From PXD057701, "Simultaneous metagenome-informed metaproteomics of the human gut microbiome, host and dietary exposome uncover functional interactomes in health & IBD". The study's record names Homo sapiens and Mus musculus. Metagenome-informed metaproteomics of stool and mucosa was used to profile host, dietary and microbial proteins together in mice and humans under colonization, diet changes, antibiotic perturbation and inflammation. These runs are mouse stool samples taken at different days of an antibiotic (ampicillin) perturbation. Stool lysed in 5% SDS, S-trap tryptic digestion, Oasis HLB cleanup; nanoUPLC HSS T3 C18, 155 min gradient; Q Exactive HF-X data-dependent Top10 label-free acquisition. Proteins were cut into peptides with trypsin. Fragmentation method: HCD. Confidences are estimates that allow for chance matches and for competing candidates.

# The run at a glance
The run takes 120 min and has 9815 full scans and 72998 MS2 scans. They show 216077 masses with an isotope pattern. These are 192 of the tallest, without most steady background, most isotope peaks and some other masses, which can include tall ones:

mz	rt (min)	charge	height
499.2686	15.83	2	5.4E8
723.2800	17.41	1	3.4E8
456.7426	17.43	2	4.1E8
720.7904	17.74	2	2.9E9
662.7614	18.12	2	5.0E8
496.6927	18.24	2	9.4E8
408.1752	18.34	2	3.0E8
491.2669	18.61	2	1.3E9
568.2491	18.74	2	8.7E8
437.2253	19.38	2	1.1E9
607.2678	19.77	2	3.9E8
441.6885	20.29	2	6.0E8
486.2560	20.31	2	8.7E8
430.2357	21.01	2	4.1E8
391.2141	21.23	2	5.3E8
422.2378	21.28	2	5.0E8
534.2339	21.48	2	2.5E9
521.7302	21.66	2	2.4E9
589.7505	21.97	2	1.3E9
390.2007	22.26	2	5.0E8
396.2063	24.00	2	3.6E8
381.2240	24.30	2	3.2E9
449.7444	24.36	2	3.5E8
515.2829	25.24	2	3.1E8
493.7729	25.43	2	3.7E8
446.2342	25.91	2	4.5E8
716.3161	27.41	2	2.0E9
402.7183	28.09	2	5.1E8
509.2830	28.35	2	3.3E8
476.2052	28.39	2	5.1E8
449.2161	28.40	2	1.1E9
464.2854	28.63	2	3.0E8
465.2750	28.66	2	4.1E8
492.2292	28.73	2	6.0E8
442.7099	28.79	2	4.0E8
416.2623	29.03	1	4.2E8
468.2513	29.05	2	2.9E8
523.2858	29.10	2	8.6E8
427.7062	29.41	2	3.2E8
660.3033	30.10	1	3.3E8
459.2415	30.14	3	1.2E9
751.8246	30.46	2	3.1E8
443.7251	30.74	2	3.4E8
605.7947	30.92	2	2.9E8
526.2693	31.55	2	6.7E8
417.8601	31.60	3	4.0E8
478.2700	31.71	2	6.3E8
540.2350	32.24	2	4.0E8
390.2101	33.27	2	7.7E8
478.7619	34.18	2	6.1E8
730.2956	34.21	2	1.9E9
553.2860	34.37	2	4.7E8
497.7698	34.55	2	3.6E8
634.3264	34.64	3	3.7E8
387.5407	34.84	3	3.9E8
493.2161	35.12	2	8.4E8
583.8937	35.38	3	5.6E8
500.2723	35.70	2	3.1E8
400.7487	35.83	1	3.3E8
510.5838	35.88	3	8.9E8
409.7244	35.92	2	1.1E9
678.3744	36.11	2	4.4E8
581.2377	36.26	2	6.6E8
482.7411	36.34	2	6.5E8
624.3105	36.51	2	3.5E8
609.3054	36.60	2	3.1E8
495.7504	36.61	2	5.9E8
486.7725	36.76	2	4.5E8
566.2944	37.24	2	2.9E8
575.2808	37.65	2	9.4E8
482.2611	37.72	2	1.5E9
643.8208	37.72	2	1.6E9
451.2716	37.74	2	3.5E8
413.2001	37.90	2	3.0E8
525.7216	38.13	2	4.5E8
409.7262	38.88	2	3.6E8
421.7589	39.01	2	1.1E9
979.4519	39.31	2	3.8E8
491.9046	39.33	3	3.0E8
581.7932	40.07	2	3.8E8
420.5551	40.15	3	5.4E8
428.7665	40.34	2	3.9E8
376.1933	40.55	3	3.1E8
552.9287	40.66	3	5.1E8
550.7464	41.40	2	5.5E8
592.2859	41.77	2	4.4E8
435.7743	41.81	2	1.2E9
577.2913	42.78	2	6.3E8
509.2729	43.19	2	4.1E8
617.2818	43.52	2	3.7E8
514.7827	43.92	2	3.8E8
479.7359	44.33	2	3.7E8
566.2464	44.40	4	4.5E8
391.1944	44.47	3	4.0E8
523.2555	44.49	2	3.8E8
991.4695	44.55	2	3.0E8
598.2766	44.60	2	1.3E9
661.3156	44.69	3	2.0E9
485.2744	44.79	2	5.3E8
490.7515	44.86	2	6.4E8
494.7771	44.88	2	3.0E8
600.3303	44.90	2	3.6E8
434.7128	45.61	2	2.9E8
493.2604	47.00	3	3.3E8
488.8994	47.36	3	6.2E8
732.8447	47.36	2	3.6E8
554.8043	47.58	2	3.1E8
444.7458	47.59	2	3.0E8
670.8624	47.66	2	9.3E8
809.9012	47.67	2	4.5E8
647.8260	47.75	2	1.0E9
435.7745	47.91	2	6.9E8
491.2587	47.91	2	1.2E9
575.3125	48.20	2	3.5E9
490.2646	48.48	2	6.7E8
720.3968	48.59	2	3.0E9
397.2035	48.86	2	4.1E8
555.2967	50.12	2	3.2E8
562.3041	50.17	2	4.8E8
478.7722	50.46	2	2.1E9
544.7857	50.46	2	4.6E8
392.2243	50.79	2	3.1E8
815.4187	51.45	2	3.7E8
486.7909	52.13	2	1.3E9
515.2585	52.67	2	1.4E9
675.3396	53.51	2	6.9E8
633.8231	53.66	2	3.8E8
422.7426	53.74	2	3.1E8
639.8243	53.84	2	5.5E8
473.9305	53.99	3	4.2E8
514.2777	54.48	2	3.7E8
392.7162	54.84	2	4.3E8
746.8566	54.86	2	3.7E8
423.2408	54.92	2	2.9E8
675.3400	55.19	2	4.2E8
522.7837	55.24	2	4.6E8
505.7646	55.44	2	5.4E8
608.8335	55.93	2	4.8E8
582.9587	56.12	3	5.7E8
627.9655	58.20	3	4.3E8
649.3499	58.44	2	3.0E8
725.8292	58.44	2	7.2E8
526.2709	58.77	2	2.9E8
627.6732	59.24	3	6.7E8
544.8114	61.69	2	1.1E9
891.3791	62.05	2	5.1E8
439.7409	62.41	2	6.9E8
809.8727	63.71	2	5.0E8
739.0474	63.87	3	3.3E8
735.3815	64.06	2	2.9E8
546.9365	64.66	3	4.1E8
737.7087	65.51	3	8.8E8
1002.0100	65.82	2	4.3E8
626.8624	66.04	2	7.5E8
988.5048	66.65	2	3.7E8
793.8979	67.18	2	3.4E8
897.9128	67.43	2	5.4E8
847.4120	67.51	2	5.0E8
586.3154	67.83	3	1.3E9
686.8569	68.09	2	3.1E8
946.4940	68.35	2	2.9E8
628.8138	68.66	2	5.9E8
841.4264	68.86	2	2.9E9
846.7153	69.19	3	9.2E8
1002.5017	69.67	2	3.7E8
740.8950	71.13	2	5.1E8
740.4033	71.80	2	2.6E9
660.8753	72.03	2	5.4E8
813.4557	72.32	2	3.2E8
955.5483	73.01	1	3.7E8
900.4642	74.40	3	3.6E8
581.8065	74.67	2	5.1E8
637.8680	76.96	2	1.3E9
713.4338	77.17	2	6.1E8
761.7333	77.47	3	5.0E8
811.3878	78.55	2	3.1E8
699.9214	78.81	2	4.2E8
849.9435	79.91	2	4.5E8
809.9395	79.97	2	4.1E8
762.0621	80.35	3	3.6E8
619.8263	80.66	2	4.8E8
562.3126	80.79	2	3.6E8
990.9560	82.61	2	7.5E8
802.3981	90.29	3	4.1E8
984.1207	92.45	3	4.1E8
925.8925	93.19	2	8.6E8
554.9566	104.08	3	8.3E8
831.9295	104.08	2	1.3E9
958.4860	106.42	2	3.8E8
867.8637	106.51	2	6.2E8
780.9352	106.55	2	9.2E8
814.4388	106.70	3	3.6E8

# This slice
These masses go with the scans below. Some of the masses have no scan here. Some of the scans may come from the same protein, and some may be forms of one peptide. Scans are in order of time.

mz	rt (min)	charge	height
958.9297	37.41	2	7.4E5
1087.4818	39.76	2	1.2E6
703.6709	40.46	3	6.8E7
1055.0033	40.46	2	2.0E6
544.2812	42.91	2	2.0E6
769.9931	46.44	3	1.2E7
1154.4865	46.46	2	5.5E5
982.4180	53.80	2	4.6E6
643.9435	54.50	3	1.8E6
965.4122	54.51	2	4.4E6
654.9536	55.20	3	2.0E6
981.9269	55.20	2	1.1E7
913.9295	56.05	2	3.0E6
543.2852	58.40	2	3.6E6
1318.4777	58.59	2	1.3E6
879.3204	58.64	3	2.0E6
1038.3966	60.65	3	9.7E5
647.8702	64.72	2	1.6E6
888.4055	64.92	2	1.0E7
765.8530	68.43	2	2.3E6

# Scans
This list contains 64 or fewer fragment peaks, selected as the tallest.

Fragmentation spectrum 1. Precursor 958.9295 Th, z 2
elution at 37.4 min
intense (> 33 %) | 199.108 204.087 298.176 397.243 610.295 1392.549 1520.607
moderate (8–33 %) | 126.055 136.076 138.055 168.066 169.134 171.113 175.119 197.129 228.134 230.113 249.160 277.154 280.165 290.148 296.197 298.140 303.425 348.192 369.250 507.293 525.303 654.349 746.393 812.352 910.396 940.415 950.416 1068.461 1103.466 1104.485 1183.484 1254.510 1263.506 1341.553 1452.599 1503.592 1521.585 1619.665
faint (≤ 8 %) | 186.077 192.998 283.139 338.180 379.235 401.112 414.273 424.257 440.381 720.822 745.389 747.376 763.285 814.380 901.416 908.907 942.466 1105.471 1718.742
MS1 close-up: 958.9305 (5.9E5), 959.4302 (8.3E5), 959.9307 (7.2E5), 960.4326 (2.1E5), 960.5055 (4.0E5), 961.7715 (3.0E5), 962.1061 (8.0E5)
Peptide candidates:
  TPVVQEC(cam)YQSDGQSYR (prob. 0.99)
Protein: Plasminogen (Plg, P20918, Mus musculus)
Peak annotations: 136.076 immonium Y; 169.134 internal PV-28; 171.113 a2; 175.119 y1; 197.129 internal PV; 199.108 b2; 228.134 internal VQ; 280.165 b3-18; 296.197 internal PVV; 298.176 b3; 338.180 y2; 369.250 a4; 379.235 b4-18; 397.243 b4; 424.257 internal PVVQ; 507.293 b5-18; 525.303 b5; 610.295 y5; 654.349 b6; 812.352 y7; 814.380 b7; 940.415 y8; 950.416 p-17^2; 1103.466 y9; 1263.506 y10; 1392.549 y11; 1503.592 y12-17; 1520.607 y12; 1619.665 y13; 1718.742 y14

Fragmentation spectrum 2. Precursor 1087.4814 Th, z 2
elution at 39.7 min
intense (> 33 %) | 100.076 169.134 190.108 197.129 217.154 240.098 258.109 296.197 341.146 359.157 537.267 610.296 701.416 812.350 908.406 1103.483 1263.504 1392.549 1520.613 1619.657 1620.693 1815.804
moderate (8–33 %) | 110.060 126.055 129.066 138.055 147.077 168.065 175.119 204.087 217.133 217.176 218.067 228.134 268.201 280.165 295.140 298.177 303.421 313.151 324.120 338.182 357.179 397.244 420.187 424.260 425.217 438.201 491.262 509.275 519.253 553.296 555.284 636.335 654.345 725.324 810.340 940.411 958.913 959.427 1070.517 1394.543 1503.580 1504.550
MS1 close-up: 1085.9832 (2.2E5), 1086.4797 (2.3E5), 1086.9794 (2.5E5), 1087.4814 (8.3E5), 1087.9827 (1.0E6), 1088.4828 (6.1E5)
Compared with scan 1, this peptide measures about 257.10 Da heavier. The peaks in common include scan 1's y5, y7, y8, y9, y10, y11, y12 and y13. Moved by the same mass: that scan's b3 to 555.284 (b5 here), b4 to 654.345 (b6 here).
Peptide candidates:
  EQTPVVQEC(cam)YQSDGQSYR (prob. 0.99)
Protein: Plasminogen (Plg, P20918, Mus musculus)
Peak annotations: 169.134 internal PV-28; 175.119 y1; 197.129 internal PV; 228.134 internal VQ; 240.098 b2-18; 258.109 b2; 280.165 internal TPV-18; 296.197 internal PVV; 298.177 internal TPV; 338.182 y2; 341.146 b3-18; 357.179 internal VQE; 359.157 b3; 397.244 internal TPVV; 424.260 internal PVVQ; 425.217 y3; 438.201 b4-18; 537.267 b5-18; 553.296 internal PVVQE; 555.284 b5; 610.296 y5; 636.335 b6-18; 654.345 b6; 725.324 y6; 810.340 y13^2; 812.350 y7; 908.406 y15^2; 940.411 y8; 958.913 y16^2; 1103.483 y9; 1263.504 y10; 1392.549 y11; 1503.580 y12-17; 1520.613 y12; 1619.657 y13; 1815.804 y15

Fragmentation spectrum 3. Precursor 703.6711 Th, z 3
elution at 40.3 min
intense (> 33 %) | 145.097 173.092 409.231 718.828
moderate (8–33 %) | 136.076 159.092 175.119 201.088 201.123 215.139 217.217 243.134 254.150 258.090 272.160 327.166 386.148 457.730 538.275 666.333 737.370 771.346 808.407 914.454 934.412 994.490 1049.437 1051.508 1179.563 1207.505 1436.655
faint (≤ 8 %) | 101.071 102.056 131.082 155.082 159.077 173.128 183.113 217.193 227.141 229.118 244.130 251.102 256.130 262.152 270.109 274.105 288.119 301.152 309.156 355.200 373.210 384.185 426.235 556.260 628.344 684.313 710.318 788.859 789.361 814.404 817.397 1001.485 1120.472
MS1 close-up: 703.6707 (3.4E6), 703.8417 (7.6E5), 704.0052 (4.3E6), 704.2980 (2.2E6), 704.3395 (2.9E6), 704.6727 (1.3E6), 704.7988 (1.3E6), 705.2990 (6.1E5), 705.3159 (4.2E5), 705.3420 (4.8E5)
Peptide candidates:
  TAVTAAGTPC(cam)QGWAAQEPHR (prob. 0.99)
Protein: Plasminogen (Plg, P20918, Mus musculus)
Peak annotations: 101.071 immonium Q; 102.056 immonium E; 131.082 internal GT-28; 145.097 a2; 155.082 b2-18; 159.077 internal GT; 159.092 immonium W; 173.092 b2; 173.128 internal VT-28; 175.119 y1; 183.113 internal VT-18; 201.123 internal VT; 244.130 internal TAA; 254.150 b3-18; 256.130 internal GTP; 258.090 internal PC(cam); 272.160 b3; 301.152 internal TAAG; 327.166 internal AGTP; 355.200 b4-18; 373.210 b4; 386.148 internal PC(cam)Q; 409.231 y3; 426.235 b5-18; 538.275 y4; 666.333 y5; 710.318 y12-17^2; 718.828 y12^2; 737.370 y6; 788.859 y14-18^2; 789.361 y14-18^2+i; 808.407 y7; 994.490 y8; 1051.508 y9; 1179.563 y10; 1436.655 y12

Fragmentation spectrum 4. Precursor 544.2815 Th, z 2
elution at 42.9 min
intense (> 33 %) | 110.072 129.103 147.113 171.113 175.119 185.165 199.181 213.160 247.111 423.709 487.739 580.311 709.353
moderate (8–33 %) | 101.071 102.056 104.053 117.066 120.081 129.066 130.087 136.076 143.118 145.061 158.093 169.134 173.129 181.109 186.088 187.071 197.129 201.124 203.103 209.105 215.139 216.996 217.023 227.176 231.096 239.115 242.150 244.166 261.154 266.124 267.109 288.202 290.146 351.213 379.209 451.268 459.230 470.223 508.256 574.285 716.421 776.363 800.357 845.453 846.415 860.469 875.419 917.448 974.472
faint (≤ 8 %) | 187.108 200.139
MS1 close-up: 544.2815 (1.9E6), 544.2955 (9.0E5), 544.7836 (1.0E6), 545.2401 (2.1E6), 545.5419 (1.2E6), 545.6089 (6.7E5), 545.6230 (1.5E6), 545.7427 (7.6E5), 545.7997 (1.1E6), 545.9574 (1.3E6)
Peptide candidates:
  LGAHEEYIR (prob. 0.99)
Protein: Plasminogen (Plg, P20918, Mus musculus)
Peak annotations: 101.071 internal GA-28; 102.056 immonium E; 110.072 immonium H; 129.066 internal GA; 136.076 immonium Y; 143.118 a2; 158.093 y1-17; 171.113 b2; 175.119 y1; 181.109 internal AH-28; 209.105 internal AH; 239.115 internal HE-28; 242.150 b3; 266.124 internal GAH; 267.109 internal HE; 288.202 y2; 351.213 a4; 379.209 b4; 423.709 y6^2; 451.268 y3; 459.230 y7^2; 487.739 y8^2; 508.256 b5; 580.311 y4; 709.353 y5; 800.357 b7; 846.415 y6; 917.448 y7; 974.472 y8

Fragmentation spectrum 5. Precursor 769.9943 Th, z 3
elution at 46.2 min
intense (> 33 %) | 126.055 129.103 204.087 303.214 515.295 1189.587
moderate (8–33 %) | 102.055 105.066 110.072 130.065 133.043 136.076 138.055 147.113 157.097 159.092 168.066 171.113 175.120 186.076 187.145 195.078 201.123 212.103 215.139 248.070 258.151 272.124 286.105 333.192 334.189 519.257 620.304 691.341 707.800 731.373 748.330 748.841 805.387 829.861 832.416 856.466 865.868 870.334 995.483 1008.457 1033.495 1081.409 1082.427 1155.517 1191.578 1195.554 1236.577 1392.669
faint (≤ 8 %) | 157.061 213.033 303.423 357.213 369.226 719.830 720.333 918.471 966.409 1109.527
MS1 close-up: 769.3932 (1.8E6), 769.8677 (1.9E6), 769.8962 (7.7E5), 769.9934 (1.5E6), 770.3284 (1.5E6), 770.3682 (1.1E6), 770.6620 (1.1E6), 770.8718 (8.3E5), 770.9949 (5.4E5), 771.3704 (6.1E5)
Peptide candidates:
  NPDNDEQGPWC(cam)YTTDPDKR (prob. 0.99)
Protein: Plasminogen (Plg, P20918, Mus musculus)
Peak annotations: 102.055 immonium E; 133.043 immonium C(cam); 136.076 immonium Y; 159.092 immonium W; 175.120 y1; 195.078 b2-17; 212.103 b2; 258.151 y4^2; 303.214 y2; 515.295 y4; 719.830 y11^2; 720.333 y11^2+i; 731.373 y6; 748.330 y12^2; 832.416 y7; 870.334 b8; 995.483 y8; 1155.517 y9

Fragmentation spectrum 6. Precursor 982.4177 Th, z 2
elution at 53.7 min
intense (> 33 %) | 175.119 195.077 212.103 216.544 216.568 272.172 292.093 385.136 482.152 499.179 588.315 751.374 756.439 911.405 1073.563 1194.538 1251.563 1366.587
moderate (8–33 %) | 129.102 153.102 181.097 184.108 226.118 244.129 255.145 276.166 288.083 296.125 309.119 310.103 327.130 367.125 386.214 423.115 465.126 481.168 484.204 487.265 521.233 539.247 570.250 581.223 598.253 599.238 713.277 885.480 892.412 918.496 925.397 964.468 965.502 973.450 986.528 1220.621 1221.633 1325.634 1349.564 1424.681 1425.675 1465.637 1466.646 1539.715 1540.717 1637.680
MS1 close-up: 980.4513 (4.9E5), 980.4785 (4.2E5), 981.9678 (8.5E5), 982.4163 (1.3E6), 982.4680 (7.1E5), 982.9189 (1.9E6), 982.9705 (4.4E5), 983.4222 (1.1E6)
Peptide candidates:
  NPDGDVN(deam)GPWC(cam)YTTNPR (prob. 0.99)
Protein: Plasminogen (Plg, P20918, Mus musculus)
Peak annotations: 175.119 y1; 184.108 a2; 195.077 b2-17; 212.103 b2; 255.145 y2-17; 272.172 y2; 288.083 internal DGD; 309.119 b3-18; 310.103 b3-17; 327.130 b3; 367.125 b4-17; 385.136 internal PDGD; 386.214 y3; 481.168 b5-18; 482.152 b5-17; 484.204 internal PDGDV; 487.265 y4; 499.179 b5; 570.250 a6; 581.223 b6-17; 588.315 y5; 598.253 b6; 713.277 b7; 751.374 y6; 911.405 y7; 925.397 y16^2; 1194.538 y9; 1251.563 y10; 1349.564 y11-17; 1366.587 y11; 1465.637 y12; 1466.646 y12+i

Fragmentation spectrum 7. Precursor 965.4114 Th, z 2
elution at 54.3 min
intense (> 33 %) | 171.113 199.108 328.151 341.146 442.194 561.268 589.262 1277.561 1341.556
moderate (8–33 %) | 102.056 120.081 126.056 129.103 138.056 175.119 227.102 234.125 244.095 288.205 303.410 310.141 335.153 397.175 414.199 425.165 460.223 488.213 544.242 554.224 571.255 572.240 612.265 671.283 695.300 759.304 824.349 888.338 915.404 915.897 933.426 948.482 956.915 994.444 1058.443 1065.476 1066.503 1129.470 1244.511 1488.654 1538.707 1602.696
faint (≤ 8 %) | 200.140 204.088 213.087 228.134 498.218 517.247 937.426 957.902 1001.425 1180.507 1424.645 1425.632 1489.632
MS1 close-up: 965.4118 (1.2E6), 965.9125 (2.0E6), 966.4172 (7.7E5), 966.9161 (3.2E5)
Peptide candidates:
  TPENFPDAGLEM(ox)NYC(cam)R (prob. 0.99)
Protein: Plasminogen (Plg, P20918, Mus musculus)
Peak annotations: 102.056 immonium E; 120.081 immonium F; 171.113 a2; 175.119 y1; 199.108 b2; 213.087 internal PD; 227.102 internal PE; 244.095 internal EN; 310.141 b3-18; 328.151 b3; 335.153 y2; 341.146 internal PEN; 414.199 a4; 425.165 b4-17; 442.194 b4; 488.213 internal PENF; 498.218 y3; 561.268 a5; 571.255 b5-18; 572.240 b5-17; 589.262 b5; 612.265 y4; 671.283 y11^2; 695.300 y5-64; 759.304 y5; 888.338 y6; 937.426 y7-64; 994.444 y8-64; 1001.425 y7; 1058.443 y8; 1065.476 y9-64; 1129.470 y9; 1180.507 y10-64; 1244.511 y10; 1277.561 y11-64; 1341.556 y11; 1488.654 y12; 1602.696 y13

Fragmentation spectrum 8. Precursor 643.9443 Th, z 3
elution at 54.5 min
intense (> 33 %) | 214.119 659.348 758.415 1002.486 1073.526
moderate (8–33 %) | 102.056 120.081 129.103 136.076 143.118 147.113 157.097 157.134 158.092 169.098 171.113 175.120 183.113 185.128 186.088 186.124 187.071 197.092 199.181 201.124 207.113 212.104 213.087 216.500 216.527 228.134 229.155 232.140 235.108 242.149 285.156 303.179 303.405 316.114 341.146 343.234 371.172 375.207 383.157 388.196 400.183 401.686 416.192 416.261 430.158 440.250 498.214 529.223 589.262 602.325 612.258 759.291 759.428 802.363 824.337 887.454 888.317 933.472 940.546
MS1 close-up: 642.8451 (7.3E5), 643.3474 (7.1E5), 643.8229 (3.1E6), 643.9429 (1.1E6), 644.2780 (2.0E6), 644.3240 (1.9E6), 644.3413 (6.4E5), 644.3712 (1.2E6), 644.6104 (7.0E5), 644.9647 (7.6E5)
The same neutral mass as scan 7, at another charge and at about the same time. Recurring here: scan 7's b5, y1, y3, y4 and y5.
Peptide candidates:
  TPENFPDAGLEM(ox)NYC(cam)R (prob. 0.90)
Protein: Plasminogen (Plg, P20918, Mus musculus)
Peak annotations: 102.056 immonium E; 120.081 immonium F; 136.076 immonium Y; 158.092 y1-17; 171.113 a2; 175.120 y1; 498.214 y3; 589.262 b5; 612.258 y4; 759.291 y5; 824.337 y6-64
Probably co-isolated: VNADEVGGEALGR, charge 2, m/z 643.82; its peaks: 214.119 b2; 232.140 y2; 285.156 b3; 400.183 b4; 416.261 y4; 529.223 b5; 602.325 y6; 659.348 y7; 758.415 y8; 887.454 y9; 1002.486 y10; 1073.526 y11

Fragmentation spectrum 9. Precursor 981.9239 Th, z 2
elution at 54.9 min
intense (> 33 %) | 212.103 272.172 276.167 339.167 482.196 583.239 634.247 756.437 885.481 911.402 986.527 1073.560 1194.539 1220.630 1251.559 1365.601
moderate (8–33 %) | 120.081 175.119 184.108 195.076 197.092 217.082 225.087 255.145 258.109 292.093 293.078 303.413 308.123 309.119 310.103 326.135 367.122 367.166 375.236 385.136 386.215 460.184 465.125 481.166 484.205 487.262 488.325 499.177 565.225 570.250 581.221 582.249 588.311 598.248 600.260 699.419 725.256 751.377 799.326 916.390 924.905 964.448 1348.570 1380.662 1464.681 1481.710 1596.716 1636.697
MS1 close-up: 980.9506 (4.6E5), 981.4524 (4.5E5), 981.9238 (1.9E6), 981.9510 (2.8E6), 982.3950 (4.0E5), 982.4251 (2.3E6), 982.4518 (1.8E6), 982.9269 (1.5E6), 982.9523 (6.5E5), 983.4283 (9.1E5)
Relative to scan 6, this peptide measures about 0.99 Da lighter. Recurring here: scan 6's y2, y3, y4, y5, y6, y7, y9 and y10. Moved by the same mass, divided by the ion's charge: scan 6's y11 to 1365.601, y12 to 1464.681, y16^2 to 924.905.
Peptide candidates:
  NPDGDVNGPWC(cam)YTTNPR (prob. 0.99)
Protein: Plasminogen (Plg, P20918, Mus musculus)
Peak annotations: 175.119 y1; 184.108 a2; 195.076 b2-17; 212.103 b2; 255.145 y2-17; 272.172 y2; 309.119 b3-18; 310.103 b3-17; 367.122 b4-17; 385.136 internal PDGD; 386.215 y3; 481.166 b5-18; 484.205 internal PDGDV; 487.262 y4; 499.177 b5; 570.250 a6; 581.221 b6-17; 588.311 y5; 598.248 b6; 751.377 y6; 911.402 y7; 916.390 y16-17^2; 924.905 y16^2; 1194.539 y9; 1251.559 y10; 1348.570 y11-17; 1365.601 y11; 1464.681 y12

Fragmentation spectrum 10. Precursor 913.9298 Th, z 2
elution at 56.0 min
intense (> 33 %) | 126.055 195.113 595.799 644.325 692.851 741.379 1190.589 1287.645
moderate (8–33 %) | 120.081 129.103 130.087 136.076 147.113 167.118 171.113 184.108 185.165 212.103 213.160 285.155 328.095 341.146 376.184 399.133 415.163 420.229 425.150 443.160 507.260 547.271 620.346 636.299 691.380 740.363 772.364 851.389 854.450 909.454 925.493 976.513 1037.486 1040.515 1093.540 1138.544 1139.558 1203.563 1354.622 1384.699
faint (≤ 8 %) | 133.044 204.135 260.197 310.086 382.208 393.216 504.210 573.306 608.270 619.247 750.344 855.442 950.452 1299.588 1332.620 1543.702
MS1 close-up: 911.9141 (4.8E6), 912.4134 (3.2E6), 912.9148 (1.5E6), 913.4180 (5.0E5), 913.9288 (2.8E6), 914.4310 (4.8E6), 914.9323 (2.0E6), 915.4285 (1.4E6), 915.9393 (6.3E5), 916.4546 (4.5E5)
Peptide candidates:
  C(pyrocam)TTPPPPPSPTYQC(cam)LK (prob. 0.70)
Protein: Plasminogen (Plg, P20918, Mus musculus), if the peptide is right
Peak annotations: 129.103 y1-18; 130.087 y1-17; 133.044 immonium C(cam); 136.076 immonium Y; 147.113 y1; 167.118 internal PP-28; 195.113 internal PP; 260.197 y2; 328.095 b3-18; 393.216 internal TPPP; 415.163 a4; 420.229 y3; 425.150 b4-18; 443.160 b4; 547.271 y9^2; 573.306 internal PPPPPS; 595.799 y10^2; 644.325 y11^2; 692.851 y12^2; 741.379 y13^2; 909.454 y7; 1093.540 y9; 1190.589 y10; 1287.645 y11; 1384.699 y12

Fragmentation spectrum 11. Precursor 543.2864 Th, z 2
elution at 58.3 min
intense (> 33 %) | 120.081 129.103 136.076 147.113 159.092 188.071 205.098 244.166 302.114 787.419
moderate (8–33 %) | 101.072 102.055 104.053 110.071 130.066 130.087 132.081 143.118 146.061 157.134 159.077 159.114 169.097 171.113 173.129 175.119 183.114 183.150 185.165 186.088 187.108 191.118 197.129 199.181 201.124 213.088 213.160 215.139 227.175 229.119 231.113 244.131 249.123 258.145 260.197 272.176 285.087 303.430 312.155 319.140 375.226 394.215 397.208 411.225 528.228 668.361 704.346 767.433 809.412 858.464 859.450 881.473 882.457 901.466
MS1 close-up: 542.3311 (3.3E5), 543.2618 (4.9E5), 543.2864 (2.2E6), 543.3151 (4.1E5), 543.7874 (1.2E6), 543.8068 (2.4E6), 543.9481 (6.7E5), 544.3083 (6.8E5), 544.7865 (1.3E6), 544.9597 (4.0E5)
Peptide candidates:
  LDKPDVVNW (prob. 0.60)
Protein: Phosphatidylcholine-sterol acyltransferase (Lcat, P16301, Mus musculus), if the peptide is right
Peak annotations: 159.092 immonium W; 201.124 a2; 205.098 y1; 229.119 b2; 302.114 y2-17; 319.140 y2; 668.361 b6; 767.433 b7; 881.473 b8

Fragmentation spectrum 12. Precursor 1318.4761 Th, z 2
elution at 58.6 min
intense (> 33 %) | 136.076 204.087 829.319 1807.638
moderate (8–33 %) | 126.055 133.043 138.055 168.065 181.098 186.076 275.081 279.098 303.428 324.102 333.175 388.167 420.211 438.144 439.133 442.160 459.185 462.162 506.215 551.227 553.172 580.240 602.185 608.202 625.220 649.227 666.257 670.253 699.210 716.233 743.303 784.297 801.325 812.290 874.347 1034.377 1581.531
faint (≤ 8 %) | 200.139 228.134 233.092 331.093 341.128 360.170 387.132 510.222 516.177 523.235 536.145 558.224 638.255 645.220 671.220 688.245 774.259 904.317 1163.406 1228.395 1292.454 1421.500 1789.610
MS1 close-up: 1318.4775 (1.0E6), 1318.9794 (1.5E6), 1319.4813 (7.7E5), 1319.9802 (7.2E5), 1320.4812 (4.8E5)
Peptide candidates:
  YDYC(cam)NIPEC(cam)EEEC(cam)MYC(cam)SGEK (prob. 0.99)
Protein: Plasminogen (Plg, P20918, Mus musculus)
Peak annotations: 133.043 immonium C(cam); 136.076 immonium Y; 200.139 internal NI-28; 228.134 internal NI; 275.081 internal C(cam)N; 279.098 b2; 324.102 internal YC(cam); 333.175 y3; 387.132 internal PEC(cam); 388.167 internal C(cam)NI; 420.211 y4; 438.144 internal YC(cam)N; 442.160 b3; 516.177 internal PEC(cam)E; 551.227 internal YC(cam)NI; 553.172 internal DYC(cam)N; 580.240 y5; 645.220 internal PEC(cam)EE; 699.210 b5-17; 716.233 b5; 743.303 y6; 774.259 internal PEC(cam)EEE; 801.325 a6; 812.290 b6-17; 829.319 b6; 874.347 y7; 904.317 y14^2; 1034.377 y8; 1163.406 y9; 1292.454 y10; 1421.500 y11; 1581.531 y12; 1789.610 y14-18; 1807.638 y14

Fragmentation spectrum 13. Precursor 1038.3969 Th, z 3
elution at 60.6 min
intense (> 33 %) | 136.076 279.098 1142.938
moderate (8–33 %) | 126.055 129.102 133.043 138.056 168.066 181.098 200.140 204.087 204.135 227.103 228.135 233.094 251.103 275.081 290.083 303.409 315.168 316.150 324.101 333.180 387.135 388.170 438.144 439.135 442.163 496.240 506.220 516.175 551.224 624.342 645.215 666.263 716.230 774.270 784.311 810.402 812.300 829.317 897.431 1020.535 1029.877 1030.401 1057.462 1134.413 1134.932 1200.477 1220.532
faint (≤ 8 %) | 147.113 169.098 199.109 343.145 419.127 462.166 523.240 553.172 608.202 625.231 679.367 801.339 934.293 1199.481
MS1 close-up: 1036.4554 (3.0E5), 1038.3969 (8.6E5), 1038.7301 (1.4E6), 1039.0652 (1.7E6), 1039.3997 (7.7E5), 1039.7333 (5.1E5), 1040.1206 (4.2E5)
Against scan 12, the neutral mass is about 477.23 Da heavier. Recurring here: that scan's b2, b3, b5 and b6. Shifted by that mass, divided by the ion's charge: scan 12's y3 to 810.402 (y7 here), y4 to 897.431 (y8 here), y5 to 1057.462 (y9 here), y6 to 1220.532 (y10 here), y14^2 to 1142.938 (y18^2 here).
Peptide candidates:
  YDYC(cam)NIPEC(cam)EEEC(cam)MYC(cam)SGEKYEGK (prob. 0.99)
Protein: Plasminogen (Plg, P20918, Mus musculus)
Peak annotations: 129.102 y1-18; 133.043 immonium C(cam); 136.076 immonium Y; 147.113 y1; 199.109 internal PE-28; 200.140 internal NI-28; 204.135 y2; 227.103 internal PE; 228.135 internal NI; 251.103 a2; 275.081 internal C(cam)N; 279.098 b2; 290.083 internal EC(cam); 315.168 y3-18; 316.150 y3-17; 324.101 internal YC(cam); 333.180 y3; 387.135 internal PEC(cam); 419.127 internal EC(cam)E; 438.144 internal YC(cam)N; 442.163 b3; 496.240 y4; 516.175 internal PEC(cam)E; 553.172 internal DYC(cam)N; 624.342 y5; 645.215 internal PEC(cam)EE; 716.230 b5; 810.402 y7; 812.300 b6-17; 829.317 b6; 897.431 y8; 1029.877 y16^2; 1057.462 y9; 1134.413 y18-17^2; 1142.938 y18^2; 1199.481 y19^2; 1220.532 y10

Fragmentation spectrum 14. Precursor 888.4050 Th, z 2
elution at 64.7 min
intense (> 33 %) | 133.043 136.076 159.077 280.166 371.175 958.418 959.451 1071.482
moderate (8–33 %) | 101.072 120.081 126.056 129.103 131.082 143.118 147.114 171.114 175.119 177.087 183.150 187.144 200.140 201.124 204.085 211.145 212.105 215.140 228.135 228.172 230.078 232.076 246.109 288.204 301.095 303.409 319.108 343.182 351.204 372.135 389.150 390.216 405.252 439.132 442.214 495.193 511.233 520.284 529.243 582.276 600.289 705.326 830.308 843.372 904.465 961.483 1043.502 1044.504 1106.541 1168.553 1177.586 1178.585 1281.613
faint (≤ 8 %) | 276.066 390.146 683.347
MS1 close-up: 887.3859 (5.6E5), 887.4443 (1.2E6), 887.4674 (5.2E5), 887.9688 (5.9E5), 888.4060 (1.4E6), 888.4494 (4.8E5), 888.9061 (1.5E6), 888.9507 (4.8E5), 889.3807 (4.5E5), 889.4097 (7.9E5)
Peptide candidates:
  KLYDYC(cam)DIPLC(cam)ASAS (prob. 0.99)
Protein: Plasminogen (Plg, P20918, Mus musculus)
Peak annotations: 133.043 immonium C(cam); 136.076 immonium Y; 159.077 y2-18; 177.087 y2; 246.109 y3-18; 319.108 internal C(cam)AS; 371.175 internal PLC(cam); 389.150 internal C(cam)DI; 390.146 internal C(cam)ASA; 405.252 b3; 439.132 internal DYC(cam); 442.214 internal PLC(cam)A; 495.193 y5; 520.284 b4; 529.243 internal PLC(cam)AS; 683.347 b5; 705.326 y7; 843.372 b6; 958.418 b7; 1071.482 b8; 1168.553 b9; 1281.613 b10

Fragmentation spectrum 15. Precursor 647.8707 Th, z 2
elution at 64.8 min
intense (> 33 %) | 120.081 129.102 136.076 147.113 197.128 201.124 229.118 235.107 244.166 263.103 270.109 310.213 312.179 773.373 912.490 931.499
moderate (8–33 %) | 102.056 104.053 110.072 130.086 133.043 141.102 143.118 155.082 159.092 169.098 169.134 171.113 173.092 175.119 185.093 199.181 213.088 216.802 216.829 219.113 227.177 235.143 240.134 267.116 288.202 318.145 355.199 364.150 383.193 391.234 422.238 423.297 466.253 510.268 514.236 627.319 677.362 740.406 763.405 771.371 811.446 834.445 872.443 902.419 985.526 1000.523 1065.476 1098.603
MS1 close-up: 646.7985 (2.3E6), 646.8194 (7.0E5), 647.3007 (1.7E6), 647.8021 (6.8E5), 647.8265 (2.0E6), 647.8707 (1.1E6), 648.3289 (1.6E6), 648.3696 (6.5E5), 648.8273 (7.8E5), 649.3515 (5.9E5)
Peptide candidates:
  PVILVPGC(cam)LGNR (prob. 0.85)
Protein: Phosphatidylcholine-sterol acyltransferase (Lcat, P16301, Mus musculus)
Peak annotations: 133.043 immonium C(cam); 169.134 a2; 175.119 y1; 197.128 b2; 310.213 b3; 423.297 b4; 773.373 y7; 872.443 y8; 985.526 y9; 1098.603 y10

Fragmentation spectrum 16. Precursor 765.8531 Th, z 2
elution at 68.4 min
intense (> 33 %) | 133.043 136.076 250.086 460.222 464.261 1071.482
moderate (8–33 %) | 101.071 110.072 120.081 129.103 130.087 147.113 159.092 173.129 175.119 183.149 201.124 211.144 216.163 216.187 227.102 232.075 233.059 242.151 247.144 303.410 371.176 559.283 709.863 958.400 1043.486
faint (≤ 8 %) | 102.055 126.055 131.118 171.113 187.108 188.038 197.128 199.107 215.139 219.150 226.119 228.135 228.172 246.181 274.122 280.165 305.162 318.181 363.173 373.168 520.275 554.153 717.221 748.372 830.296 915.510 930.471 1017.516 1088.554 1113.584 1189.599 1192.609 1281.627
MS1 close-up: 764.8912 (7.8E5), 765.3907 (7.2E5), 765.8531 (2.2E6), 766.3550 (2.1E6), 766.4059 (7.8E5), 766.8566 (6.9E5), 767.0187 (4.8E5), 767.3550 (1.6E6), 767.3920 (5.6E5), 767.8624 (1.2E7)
Compared with scan 14, the neutral mass is about 245.10 Da lighter. Shared peaks include scan 14's b4, b7, b8 and b10. Moved by the same mass: that scan's y5 to 250.086 (y2 here), y7 to 460.222 (y4 here).
Peptide candidates:
  KLYDYC(cam)DIPLC(cam)A (prob. 0.90)
Protein: Plasminogen (Plg, P20918, Mus musculus)
Peak annotations: 133.043 immonium C(cam); 136.076 immonium Y; 232.075 y2-18; 250.086 y2; 363.173 y3; 371.176 internal PLC(cam); 460.222 y4; 520.275 b4; 554.153 internal DYC(cam)D; 958.400 b7; 1043.486 a8; 1071.482 b8; 1281.627 b10

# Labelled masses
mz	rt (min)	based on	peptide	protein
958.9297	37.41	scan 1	TPVVQEC(cam)YQSDGQSYR	Plg
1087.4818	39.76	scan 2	EQTPVVQEC(cam)YQSDGQSYR	Plg
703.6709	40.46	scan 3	TAVTAAGTPC(cam)QGWAAQEPHR	Plg
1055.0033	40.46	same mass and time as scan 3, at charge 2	TAVTAAGTPC(cam)QGWAAQEPHR	Plg
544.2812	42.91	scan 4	LGAHEEYIR	Plg
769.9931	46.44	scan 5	NPDNDEQGPWC(cam)YTTDPDKR	Plg
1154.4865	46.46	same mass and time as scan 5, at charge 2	NPDNDEQGPWC(cam)YTTDPDKR	Plg
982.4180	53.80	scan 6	NPDGDVN(deam)GPWC(cam)YTTNPR	Plg
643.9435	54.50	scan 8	TPENFPDAGLEM(ox)NYC(cam)R	Plg
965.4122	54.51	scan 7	TPENFPDAGLEM(ox)NYC(cam)R	Plg
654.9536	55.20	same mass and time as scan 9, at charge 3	NPDGDVNGPWC(cam)YTTNPR	Plg
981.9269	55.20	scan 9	NPDGDVNGPWC(cam)YTTNPR	Plg
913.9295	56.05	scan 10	C(pyrocam)TTPPPPPSPTYQC(cam)LK (uncertain)	Plg, if the peptide is right
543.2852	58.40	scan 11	LDKPDVVNW (uncertain)	Lcat, if the peptide is right
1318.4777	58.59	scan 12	YDYC(cam)NIPEC(cam)EEEC(cam)MYC(cam)SGEK	Plg
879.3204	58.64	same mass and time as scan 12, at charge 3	YDYC(cam)NIPEC(cam)EEEC(cam)MYC(cam)SGEK	Plg
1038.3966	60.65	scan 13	YDYC(cam)NIPEC(cam)EEEC(cam)MYC(cam)SGEKYEGK	Plg
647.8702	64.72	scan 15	PVILVPGC(cam)LGNR	Lcat
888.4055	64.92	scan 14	KLYDYC(cam)DIPLC(cam)ASAS	Plg
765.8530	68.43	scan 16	KLYDYC(cam)DIPLC(cam)A	Plg

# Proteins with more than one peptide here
- Scans 1, 2, 3, 4, 5, 6, 7, 8, 9, 12, 13, 14 and 16: 11 peptides of Plasminogen (Plg, P20918, Mus musculus). These scans cover residues 154-196, 369-386, 412-427, 493-512, 533-564 and 639-647 of its 812 residues. Scan 10 may belong here too.